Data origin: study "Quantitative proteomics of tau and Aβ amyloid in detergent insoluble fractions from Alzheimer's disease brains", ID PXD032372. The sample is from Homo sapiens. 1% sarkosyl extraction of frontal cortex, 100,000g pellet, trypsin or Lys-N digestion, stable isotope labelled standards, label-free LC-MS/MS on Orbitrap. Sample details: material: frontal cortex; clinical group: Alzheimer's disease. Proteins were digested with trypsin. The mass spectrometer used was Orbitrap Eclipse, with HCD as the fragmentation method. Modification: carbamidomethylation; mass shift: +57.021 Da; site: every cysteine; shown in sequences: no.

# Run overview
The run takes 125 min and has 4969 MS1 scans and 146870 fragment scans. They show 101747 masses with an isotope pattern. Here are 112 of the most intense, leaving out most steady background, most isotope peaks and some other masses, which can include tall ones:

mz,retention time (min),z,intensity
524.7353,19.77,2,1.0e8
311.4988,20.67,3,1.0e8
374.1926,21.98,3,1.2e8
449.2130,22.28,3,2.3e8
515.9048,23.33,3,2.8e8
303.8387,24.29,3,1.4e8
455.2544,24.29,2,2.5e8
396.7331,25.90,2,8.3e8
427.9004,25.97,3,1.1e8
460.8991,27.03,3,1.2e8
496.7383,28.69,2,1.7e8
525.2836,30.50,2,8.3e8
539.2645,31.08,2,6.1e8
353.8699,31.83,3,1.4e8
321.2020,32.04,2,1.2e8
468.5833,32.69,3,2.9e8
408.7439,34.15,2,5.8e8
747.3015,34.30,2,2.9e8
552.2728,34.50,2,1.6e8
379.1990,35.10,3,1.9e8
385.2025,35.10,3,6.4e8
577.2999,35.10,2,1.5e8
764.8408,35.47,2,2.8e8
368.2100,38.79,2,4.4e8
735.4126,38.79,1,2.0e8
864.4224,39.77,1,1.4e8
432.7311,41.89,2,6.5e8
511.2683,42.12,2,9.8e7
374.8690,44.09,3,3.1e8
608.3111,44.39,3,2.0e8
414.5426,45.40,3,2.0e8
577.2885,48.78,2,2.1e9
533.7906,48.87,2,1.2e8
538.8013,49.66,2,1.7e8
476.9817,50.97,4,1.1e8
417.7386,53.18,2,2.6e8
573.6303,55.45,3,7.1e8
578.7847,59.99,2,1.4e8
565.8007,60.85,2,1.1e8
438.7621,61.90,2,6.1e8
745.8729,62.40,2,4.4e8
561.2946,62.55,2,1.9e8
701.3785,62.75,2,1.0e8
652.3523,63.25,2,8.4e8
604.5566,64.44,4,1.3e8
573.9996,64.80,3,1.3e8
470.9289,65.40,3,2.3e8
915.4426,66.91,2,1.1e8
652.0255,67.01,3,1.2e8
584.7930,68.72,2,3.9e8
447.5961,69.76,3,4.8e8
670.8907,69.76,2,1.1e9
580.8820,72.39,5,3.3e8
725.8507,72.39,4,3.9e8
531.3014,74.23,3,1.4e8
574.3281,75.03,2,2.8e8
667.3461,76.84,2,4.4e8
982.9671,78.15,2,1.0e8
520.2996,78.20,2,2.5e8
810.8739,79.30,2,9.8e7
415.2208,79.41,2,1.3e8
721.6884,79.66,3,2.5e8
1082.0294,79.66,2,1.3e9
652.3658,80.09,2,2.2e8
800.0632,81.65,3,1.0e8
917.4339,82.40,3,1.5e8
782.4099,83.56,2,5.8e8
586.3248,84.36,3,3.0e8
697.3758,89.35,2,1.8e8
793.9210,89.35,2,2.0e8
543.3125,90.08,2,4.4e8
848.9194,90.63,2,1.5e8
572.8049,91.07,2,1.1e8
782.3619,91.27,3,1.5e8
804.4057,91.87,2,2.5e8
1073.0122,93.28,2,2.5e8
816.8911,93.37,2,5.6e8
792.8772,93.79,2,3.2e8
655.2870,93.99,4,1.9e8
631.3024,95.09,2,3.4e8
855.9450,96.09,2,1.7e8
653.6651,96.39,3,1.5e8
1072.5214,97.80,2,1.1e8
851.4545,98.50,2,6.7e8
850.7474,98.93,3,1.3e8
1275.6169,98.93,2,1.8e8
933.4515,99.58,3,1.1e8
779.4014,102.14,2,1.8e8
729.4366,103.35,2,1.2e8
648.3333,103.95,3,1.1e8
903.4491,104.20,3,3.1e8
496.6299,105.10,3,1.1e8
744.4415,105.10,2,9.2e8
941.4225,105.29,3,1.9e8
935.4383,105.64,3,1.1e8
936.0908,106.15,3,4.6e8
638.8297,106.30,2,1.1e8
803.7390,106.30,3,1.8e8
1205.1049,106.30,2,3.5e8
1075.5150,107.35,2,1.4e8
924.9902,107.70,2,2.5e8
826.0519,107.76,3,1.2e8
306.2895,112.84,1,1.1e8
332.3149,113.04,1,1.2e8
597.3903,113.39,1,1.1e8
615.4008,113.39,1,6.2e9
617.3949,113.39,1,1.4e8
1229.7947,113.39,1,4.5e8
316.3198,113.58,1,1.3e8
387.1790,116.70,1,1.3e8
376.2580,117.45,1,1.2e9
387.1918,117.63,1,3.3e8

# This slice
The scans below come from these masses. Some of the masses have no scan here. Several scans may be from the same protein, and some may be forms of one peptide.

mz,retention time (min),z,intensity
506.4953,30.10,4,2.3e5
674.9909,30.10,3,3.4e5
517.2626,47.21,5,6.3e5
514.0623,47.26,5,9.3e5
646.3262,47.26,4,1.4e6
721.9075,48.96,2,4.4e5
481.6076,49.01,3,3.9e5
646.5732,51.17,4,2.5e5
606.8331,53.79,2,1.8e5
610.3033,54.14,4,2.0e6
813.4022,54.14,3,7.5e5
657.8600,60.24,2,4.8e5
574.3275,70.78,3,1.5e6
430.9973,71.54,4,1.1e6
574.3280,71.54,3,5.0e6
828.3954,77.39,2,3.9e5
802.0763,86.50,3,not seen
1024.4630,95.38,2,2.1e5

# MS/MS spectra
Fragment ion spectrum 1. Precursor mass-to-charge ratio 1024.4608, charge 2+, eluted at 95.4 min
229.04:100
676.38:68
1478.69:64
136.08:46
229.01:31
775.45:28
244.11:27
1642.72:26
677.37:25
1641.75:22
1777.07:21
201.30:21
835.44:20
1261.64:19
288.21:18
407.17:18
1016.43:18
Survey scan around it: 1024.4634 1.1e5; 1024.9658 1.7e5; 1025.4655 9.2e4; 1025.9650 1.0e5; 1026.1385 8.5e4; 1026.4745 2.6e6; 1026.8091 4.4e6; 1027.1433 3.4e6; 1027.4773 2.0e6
Match: WGYYGCDEELVGPLYAR (90%)
Interpreted peaks:
y(6) 676.38
y(7) 775.45
y(11) 1261.64
y(13) 1478.69
y(14) 1641.75
b(2) 244.11
b(3) 407.17
immonium Y 136.08

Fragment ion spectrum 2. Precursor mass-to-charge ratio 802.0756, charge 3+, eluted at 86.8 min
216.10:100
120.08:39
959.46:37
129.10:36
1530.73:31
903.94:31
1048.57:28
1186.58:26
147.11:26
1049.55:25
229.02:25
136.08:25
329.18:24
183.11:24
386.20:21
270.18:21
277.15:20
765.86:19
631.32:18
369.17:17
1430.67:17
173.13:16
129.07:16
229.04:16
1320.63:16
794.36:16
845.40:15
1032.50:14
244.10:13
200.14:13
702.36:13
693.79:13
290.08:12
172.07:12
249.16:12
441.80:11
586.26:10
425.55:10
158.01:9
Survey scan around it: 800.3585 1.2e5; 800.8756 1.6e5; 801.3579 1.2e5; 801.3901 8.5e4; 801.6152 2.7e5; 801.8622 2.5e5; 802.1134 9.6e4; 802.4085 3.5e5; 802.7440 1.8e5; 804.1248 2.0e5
Match: TNLGVLYLTNENIEQAHEAFK (99%)
Interpreted peaks:
y(1) 147.11
y(3)^2 183.11
y(5) 631.32
y(6) 702.36
y(8) 959.46
y(10) 1186.58
y(13) 1530.73
y(13)^2 765.86
y(15)^2 903.94
b(2) 216.10
b(3) 329.18
b(4) 386.20
y(1)-18 129.10
y(2)-17 277.15
b(4)-17 369.17
int. NE 244.10
int. LGV 270.18
immonium F 120.08
immonium Y 136.08

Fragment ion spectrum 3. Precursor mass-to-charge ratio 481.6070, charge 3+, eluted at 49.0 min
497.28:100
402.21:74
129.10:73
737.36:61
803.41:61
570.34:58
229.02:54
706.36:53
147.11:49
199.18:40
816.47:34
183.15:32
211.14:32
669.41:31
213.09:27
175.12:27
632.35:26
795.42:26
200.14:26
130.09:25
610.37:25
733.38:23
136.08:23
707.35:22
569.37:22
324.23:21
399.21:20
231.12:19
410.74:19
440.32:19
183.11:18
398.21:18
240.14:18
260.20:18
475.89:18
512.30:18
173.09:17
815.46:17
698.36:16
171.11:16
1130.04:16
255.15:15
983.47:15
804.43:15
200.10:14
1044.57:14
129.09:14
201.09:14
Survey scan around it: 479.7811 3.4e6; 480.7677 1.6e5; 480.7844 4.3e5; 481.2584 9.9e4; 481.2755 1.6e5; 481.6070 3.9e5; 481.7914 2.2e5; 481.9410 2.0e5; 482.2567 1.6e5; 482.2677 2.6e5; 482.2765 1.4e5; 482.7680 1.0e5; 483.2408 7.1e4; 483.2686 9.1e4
Match: KVVLEAPDETTLK (99%)
Interpreted peaks:
y(1) 147.11
y(2) 260.20
y(6) 706.36
y(7) 803.41
y(7)^2 402.21
b(4) 440.32
b(5) 569.37
y(1)-18 129.10
y(1)-17 130.09
b(2)-17 211.14

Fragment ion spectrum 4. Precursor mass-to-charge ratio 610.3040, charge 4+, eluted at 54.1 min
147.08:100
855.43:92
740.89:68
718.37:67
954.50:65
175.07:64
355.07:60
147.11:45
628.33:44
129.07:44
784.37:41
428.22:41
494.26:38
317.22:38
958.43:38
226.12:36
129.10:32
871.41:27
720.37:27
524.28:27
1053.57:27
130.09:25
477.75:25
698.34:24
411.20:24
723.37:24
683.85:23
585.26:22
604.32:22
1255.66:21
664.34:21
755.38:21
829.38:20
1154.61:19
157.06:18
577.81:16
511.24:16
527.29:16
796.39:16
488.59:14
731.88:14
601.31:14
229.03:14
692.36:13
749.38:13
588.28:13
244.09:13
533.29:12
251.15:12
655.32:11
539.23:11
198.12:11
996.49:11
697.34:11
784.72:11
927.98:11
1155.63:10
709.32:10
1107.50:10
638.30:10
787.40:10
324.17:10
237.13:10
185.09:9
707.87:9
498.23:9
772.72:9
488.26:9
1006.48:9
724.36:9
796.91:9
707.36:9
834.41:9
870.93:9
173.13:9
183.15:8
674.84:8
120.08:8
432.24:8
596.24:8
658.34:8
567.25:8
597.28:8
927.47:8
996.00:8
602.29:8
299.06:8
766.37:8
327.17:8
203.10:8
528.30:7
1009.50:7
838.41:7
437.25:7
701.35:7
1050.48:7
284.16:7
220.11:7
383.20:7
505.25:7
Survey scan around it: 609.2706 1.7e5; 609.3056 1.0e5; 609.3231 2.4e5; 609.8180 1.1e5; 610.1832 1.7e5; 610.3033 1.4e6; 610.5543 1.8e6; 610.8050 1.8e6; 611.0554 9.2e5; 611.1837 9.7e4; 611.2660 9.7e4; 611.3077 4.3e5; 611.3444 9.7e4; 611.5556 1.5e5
Match: SSSSVHLMEPQTTVVHNATDGIK (99%)
Interpreted peaks:
y(1) 147.11
y(3) 317.22
y(4) 432.24
y(5) 533.29
y(6) 604.32
y(7) 718.37
y(8) 855.43
y(8)^2 428.22
y(9) 954.50
y(9)^2 477.75
y(10) 1053.57
y(10)^2 527.29
y(11) 1154.61
y(11)^2 577.81
y(12) 1255.66
y(12)^2 628.33
y(13)^2 692.36
y(14)^2 740.89
y(14)^3 494.26
y(16)^2 870.93
y(17)^2 927.47
y(18)^2 996.00
y(18)^3 664.34
y(21)^3 755.38
b(2) 175.07
b(6) 585.26
b(7) 698.34
b(8) 829.38
b(9) 958.43
y(1)-18 129.10
y(1)-17 130.09
y(7)-17 701.35
y(8)-17 838.41
y(13)-17^2 683.85
y(14)-18^2 731.88
y(15)-17^2 796.91
b(2)-18 157.06
b(3)-18 244.09
b(6)-18 567.25
a(2) 147.08
int. TT-18 185.09
int. PQ-28 198.12
int. TT 203.10
int. PQ 226.12
int. VH 237.13
int. HL 251.15
int. SVH 324.17
int. PQT 327.17
int. SSVH 411.20
int. SVHL 437.25
int. HLME 511.24

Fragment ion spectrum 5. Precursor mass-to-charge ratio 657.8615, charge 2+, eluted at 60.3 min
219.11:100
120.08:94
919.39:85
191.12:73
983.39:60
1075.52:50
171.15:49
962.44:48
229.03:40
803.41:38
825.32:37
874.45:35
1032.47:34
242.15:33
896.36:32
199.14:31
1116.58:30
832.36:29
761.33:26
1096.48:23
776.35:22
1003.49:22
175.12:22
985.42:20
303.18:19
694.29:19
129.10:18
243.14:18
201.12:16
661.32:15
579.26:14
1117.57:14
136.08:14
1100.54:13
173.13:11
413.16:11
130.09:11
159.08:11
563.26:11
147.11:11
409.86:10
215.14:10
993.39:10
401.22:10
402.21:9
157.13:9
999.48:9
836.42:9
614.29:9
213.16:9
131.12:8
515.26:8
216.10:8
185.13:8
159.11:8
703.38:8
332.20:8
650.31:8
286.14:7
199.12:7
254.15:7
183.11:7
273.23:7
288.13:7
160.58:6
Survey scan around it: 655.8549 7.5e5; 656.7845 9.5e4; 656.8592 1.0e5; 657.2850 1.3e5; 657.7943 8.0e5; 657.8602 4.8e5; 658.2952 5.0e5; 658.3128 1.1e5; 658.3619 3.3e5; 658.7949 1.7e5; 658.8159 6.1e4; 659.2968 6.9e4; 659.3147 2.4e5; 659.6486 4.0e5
Against scan 3, this peptide measures about 128.09 Da lighter. Shared peaks include that scan's y(1), y(7) and y(7)^2.
Match: VVLEAPDETTLK (85%)
Interpreted peaks:
y(1) 147.11
y(7) 803.41
y(7)^2 402.21
y(8) 874.45
y(9) 1003.49
y(10) 1116.58
b(2) 199.14
y(1)-18 129.10
y(1)-17 130.09
a(2) 171.15
Further peaks fit a co-eluting peptide: FALSAMDM[Oxidation]EQR, 2+, precursor 657.79. Ions: y(1) 175.12, b(2) 219.11, y(2) 303.18, b(3) 332.20, y(4) 579.26, y(5) 694.29, y(6) 825.32, y(7) 896.36, y(8) 983.39

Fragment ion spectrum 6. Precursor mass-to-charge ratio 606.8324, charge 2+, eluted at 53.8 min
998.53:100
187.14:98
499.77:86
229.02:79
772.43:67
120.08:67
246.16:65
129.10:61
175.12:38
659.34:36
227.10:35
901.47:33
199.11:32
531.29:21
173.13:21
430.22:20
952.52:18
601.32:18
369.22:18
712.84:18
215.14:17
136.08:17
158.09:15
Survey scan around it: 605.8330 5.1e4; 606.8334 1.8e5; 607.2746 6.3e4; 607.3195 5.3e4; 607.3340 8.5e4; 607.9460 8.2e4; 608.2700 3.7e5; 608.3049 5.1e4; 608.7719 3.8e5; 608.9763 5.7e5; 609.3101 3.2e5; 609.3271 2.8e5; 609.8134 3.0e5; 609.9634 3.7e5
Match: TLPELQEQVR (99%)
Interpreted peaks:
y(1) 175.12
y(4) 531.29
y(5) 659.34
y(6) 772.43
y(7) 901.47
y(8) 998.53
y(8)^2 499.77
b(2) 215.14
y(1)-17 158.09
a(2) 187.14
int. PE-28 199.11
int. PE 227.10

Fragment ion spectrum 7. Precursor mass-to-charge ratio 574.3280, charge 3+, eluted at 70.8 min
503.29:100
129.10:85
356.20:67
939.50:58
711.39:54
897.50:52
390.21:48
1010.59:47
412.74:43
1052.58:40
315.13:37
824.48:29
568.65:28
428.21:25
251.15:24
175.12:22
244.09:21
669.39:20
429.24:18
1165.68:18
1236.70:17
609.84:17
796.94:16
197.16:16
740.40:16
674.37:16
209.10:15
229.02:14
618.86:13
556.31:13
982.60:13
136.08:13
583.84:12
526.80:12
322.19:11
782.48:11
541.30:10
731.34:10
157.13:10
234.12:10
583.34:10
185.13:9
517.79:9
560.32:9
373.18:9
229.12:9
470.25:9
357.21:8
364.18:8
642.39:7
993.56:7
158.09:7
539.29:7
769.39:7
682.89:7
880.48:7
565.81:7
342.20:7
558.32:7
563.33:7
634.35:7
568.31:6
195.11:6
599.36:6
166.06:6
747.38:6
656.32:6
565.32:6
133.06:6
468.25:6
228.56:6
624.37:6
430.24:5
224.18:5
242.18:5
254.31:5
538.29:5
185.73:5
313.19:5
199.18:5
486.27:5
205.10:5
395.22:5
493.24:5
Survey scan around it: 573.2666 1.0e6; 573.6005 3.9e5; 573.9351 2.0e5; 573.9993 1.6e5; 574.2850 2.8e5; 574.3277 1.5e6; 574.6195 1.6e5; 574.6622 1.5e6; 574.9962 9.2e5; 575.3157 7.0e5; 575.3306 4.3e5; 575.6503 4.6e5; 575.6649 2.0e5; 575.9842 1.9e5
Match: SVVVNGIDLLENVPPR (65%)
Interpreted peaks:
y(1) 175.12
y(6) 711.39
y(6)^2 356.20
y(7) 824.48
y(7)^2 412.74
y(9) 1052.58
y(9)^2 526.80
y(10) 1165.68
y(10)^2 583.34
b(6) 556.31
b(7) 669.39
b(9) 897.50
b(10) 1010.59
y(1)-17 158.09
y(5)-17 565.32
y(9)-18^2 517.79
b(6)-17 539.29
b(9)-17 880.48
b(10)-17 993.56
a(10) 982.60
parent-17^3 568.65
y(10)^2+i 583.84

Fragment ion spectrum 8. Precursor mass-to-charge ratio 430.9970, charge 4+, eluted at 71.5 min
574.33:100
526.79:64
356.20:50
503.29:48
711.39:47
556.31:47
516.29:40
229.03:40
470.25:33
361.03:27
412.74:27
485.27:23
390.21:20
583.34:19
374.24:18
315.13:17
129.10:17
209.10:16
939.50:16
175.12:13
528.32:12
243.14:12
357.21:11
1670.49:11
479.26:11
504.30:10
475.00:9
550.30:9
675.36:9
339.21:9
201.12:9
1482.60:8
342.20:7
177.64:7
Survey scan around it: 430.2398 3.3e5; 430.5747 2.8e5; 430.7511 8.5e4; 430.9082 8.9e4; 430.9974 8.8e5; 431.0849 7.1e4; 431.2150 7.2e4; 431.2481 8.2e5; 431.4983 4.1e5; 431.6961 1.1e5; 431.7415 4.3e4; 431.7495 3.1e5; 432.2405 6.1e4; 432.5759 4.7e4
Match: SVVVNGIDLLENVPPR (90%)
Interpreted peaks:
y(1) 175.12
y(6) 711.39
y(6)^2 356.20
y(7)^2 412.74
y(9)^2 526.79
y(10)^2 583.34
b(6) 556.31
y(10)-18^2 574.33
a(6) 528.32
int. IDL 342.20

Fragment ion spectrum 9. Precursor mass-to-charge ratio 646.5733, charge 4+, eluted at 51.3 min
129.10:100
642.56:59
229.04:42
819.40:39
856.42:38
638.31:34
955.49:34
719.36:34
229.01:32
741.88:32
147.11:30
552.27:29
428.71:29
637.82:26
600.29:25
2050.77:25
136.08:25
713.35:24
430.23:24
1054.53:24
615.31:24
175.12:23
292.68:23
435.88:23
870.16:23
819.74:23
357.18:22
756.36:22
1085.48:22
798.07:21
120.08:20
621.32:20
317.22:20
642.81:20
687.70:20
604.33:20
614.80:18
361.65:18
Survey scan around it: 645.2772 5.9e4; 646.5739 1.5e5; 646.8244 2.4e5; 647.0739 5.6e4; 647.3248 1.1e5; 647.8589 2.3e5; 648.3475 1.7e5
Relative to scan 4, the neutral mass is about 145.08 Da heavier. The peaks in common include that scan's y(1), y(3) and y(6).
Match: KSSSSVHLM[Oxidation]EPQTTVVHN[Deamidated]ATDGIK (80%) / KSSSSVHLMEP[Oxidation]QTTVVHN[Deamidated]ATDGIK (10%)
The doubt is over which residue is modified.
Interpreted peaks for the first candidate:
y(1) 147.11
y(3) 317.22
y(6) 604.33
y(7) 719.36
y(8) 856.42
y(8)^2 428.71
y(9) 955.49
b(7) 713.35
b(7)^2 357.18
b(11)^2 600.29
b(21)^3 756.36
y(1)-18 129.10
b(10)-17 1085.48

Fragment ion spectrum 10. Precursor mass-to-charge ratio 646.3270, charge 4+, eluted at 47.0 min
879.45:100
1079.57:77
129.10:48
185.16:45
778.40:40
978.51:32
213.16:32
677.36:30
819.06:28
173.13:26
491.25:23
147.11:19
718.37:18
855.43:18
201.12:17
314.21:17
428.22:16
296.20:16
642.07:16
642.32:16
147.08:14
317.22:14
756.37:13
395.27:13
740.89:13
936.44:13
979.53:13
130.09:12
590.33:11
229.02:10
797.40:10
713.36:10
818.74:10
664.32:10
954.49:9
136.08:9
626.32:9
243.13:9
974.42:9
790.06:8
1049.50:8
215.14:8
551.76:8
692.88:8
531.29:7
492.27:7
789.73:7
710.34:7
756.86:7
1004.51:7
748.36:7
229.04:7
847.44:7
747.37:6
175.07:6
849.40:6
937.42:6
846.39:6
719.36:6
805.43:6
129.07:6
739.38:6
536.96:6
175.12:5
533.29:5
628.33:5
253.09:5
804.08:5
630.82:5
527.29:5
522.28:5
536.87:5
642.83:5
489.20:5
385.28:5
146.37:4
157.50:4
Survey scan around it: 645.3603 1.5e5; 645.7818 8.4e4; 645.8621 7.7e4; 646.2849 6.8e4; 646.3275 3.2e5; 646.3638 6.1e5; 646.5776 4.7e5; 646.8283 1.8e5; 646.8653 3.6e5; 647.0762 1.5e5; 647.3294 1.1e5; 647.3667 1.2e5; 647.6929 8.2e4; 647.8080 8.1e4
Relative to scan 4, the neutral mass is about 144.09 Da heavier. The peaks in common include scan 4's y(5), y(7), y(8), y(8)^2, y(9), y(10)^2, y(12)^2 and y(14)^2.
Match: KSSSSVHLM[Oxidation]EPQTTVVHNATDGIK (99%)
Interpreted peaks:
y(1) 147.11
y(3) 317.22
y(5) 533.29
y(7) 718.37
y(8) 855.43
y(8)^2 428.22
y(9) 954.49
y(10)^2 527.29
y(12)^2 628.33
y(14)^2 740.89
y(22)^3 789.73
y(23)^3 818.74
b(7) 713.36
b(10)^2 551.76
b(12)^2 664.32
y(1)-18 129.10
y(1)-17 130.09
b(14)-18^2 756.37
b(14)-17^2 756.86
parent-17^4 642.07
parent-17^4+i 642.32
y(23)^3+i 819.06
Further peaks fit a co-eluting peptide: LVTVTTSVGTGTR, 2+, precursor 646.36. Ions: y(1) 175.12, b(2) 213.16, b(3) 314.21, y(5) 491.25, y(6) 590.33, y(7) 677.36, y(8) 778.40, y(9) 879.45, y(10) 978.51, y(11) 1079.57

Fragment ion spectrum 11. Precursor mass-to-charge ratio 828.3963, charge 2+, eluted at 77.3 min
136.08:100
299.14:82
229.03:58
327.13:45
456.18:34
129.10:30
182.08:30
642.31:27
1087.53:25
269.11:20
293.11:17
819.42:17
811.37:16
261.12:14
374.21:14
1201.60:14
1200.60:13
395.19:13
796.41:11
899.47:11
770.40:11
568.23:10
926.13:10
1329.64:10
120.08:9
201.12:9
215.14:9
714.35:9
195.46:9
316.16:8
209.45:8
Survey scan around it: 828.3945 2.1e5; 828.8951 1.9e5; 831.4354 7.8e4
Match: YYEISTEKPYLSY (99%)
Interpreted peaks:
y(1) 182.08
y(2) 269.11
y(5) 642.31
y(6) 770.40
y(9) 1087.53
y(10) 1200.60
y(11) 1329.64
b(2) 327.13
b(3) 456.18
a(2) 299.14
int. IS 201.12
int. PY 261.12
int. YE 293.11
int. PYL 374.21
immonium Y 136.08
y(10)+i 1201.60

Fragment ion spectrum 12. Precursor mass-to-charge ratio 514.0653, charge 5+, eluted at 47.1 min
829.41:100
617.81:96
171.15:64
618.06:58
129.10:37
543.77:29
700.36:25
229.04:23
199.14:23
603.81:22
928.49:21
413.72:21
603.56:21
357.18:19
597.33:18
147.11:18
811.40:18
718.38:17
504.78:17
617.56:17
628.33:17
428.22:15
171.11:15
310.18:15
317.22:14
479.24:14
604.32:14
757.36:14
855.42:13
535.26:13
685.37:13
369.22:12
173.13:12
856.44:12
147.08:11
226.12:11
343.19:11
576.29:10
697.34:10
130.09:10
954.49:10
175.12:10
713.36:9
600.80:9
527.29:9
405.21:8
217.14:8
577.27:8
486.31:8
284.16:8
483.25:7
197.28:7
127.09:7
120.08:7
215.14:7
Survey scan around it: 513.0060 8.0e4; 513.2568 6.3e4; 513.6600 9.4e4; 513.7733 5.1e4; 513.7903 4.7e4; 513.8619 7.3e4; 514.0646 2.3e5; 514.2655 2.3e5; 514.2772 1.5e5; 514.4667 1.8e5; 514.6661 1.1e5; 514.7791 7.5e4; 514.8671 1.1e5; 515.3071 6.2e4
Against scan 10, the neutral mass is about 15.99 Da lighter. Recurring here: that scan's y(1), y(3), y(7), y(8), y(8)^2, y(9), y(10)^2 and y(12)^2. Moved by the same mass, divided by the ion's charge: scan 10's b(10)^2 to 543.77.
Match: KSSSSVHLMEPQTTVVHNATDGIK (99%)
Interpreted peaks:
y(1) 147.11
y(3) 317.22
y(6) 604.32
y(7) 718.38
y(8) 855.42
y(8)^2 428.22
y(9) 954.49
y(10)^2 527.29
y(12)^2 628.33
b(6) 576.29
b(7) 713.36
b(7)^2 357.18
b(8)^2 413.72
b(9)^2 479.24
b(10)^2 543.77
b(14)^2 757.36
b(16)^2 856.44
y(1)-18 129.10
y(1)-17 130.09
y(7)-18 700.36
b(8)-17^2 405.21
b(10)-17^2 535.26

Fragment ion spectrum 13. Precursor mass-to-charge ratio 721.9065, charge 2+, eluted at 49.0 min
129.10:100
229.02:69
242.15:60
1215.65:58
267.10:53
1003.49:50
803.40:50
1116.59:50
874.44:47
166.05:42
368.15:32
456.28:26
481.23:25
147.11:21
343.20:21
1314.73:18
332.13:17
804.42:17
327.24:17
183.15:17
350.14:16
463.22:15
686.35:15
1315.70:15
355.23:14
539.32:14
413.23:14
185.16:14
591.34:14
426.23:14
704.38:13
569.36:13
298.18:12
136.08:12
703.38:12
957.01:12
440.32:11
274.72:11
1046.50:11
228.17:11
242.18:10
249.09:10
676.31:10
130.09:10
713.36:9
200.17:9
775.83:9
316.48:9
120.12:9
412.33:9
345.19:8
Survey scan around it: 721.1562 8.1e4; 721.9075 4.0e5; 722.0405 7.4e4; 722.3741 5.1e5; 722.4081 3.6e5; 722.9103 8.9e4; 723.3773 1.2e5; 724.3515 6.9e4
Same neutral mass as scan 3, in a different charge state and at about the same time. Recurring here: scan 3's b(4), b(5), y(1) and y(7).
Match: KVVLEAPDETTLK (99%)
Interpreted peaks:
y(1) 147.11
y(5) 591.34
y(7) 803.40
y(8) 874.44
y(9) 1003.49
y(10) 1116.59
y(11) 1215.65
y(12) 1314.73
b(2) 228.17
b(3) 327.24
b(4) 440.32
b(5) 569.36
y(1)-18 129.10
y(1)-17 130.09
a(2) 200.17
a(4) 412.33

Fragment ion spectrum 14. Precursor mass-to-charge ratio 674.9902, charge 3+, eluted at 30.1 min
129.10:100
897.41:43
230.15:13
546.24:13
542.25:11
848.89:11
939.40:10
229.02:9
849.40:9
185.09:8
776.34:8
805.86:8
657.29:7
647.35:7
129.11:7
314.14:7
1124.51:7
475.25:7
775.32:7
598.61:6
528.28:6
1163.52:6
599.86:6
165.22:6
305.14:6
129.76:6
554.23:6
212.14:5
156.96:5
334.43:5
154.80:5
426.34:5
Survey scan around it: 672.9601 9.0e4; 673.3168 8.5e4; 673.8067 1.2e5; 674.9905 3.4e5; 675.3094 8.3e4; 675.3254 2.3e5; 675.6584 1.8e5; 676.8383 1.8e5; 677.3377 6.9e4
Match: TKPSELDQGKYDADDNVK (90%)
Interpreted peaks:
y(4) 475.25
y(7) 776.34
y(8) 939.40
y(10) 1124.51
y(15)^2 848.89
y(16)^2 897.41
y(16)^3 598.61
b(2) 230.15
y(1)-18 129.10
b(2)-18 212.14
int. PSE 314.14
int. PSELD 542.25

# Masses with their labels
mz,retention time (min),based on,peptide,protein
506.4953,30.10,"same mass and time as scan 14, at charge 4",TKPSELDQGKYDADDNVK,RABL2A (or a close relative)
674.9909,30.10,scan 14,TKPSELDQGKYDADDNVK,RABL2A (or a close relative)
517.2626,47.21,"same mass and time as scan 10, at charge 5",KSSSSVHLM[Oxidation]EPQTTVVHNATDGIK,CAMK2G
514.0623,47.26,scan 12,KSSSSVHLMEPQTTVVHNATDGIK,CAMK2G
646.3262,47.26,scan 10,KSSSSVHLM[Oxidation]EPQTTVVHNATDGIK,CAMK2G
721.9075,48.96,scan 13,KVVLEAPDETTLK,PTRHD1
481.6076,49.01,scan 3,KVVLEAPDETTLK,PTRHD1
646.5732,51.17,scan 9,KSSSSVHLM[Oxidation]EPQTTVVHN[Deamidated]ATDGIK (site uncertain),CAMK2G
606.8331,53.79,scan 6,TLPELQEQVR,KANK3
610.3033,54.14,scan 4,SSSSVHLMEPQTTVVHNATDGIK,CAMK2G
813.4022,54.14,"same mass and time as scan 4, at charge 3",SSSSVHLMEPQTTVVHNATDGIK,CAMK2G
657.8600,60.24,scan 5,VVLEAPDETTLK,PTRHD1
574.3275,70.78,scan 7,SVVVNGIDLLENVPPR (uncertain),"CORO2B, if the peptide is right"
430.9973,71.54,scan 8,SVVVNGIDLLENVPPR,CORO2B
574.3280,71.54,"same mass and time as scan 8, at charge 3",SVVVNGIDLLENVPPR,CORO2B
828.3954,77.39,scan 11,YYEISTEKPYLSY,CORO2B
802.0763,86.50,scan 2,TNLGVLYLTNENIEQAHEAFK,SKIC3
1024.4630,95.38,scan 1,WGYYGCDEELVGPLYAR,CNTNAP1

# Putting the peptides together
- Scans 3, 5 and 13: 2 peptides of Putative peptidyl-tRNA hydrolase PTRHD1 (PTRHD1, Q6GMV3). These scans cover residues 80-92 of its 140 residues.
- Scans 4, 9, 10 and 12: 2 peptides of Isoform 5 of Calcium/calmodulin-dependent protein kinase type II subunit gamma (CAMK2G, Q13555-5). These scans cover residues 354-377 of its 527 residues.
- Scans 8 and 11: 2 peptides of Coronin-2B (CORO2B, Q9UQ03). These scans cover residues 297-309 and 418-433 of its 480 residues. Scan 7 may belong here too.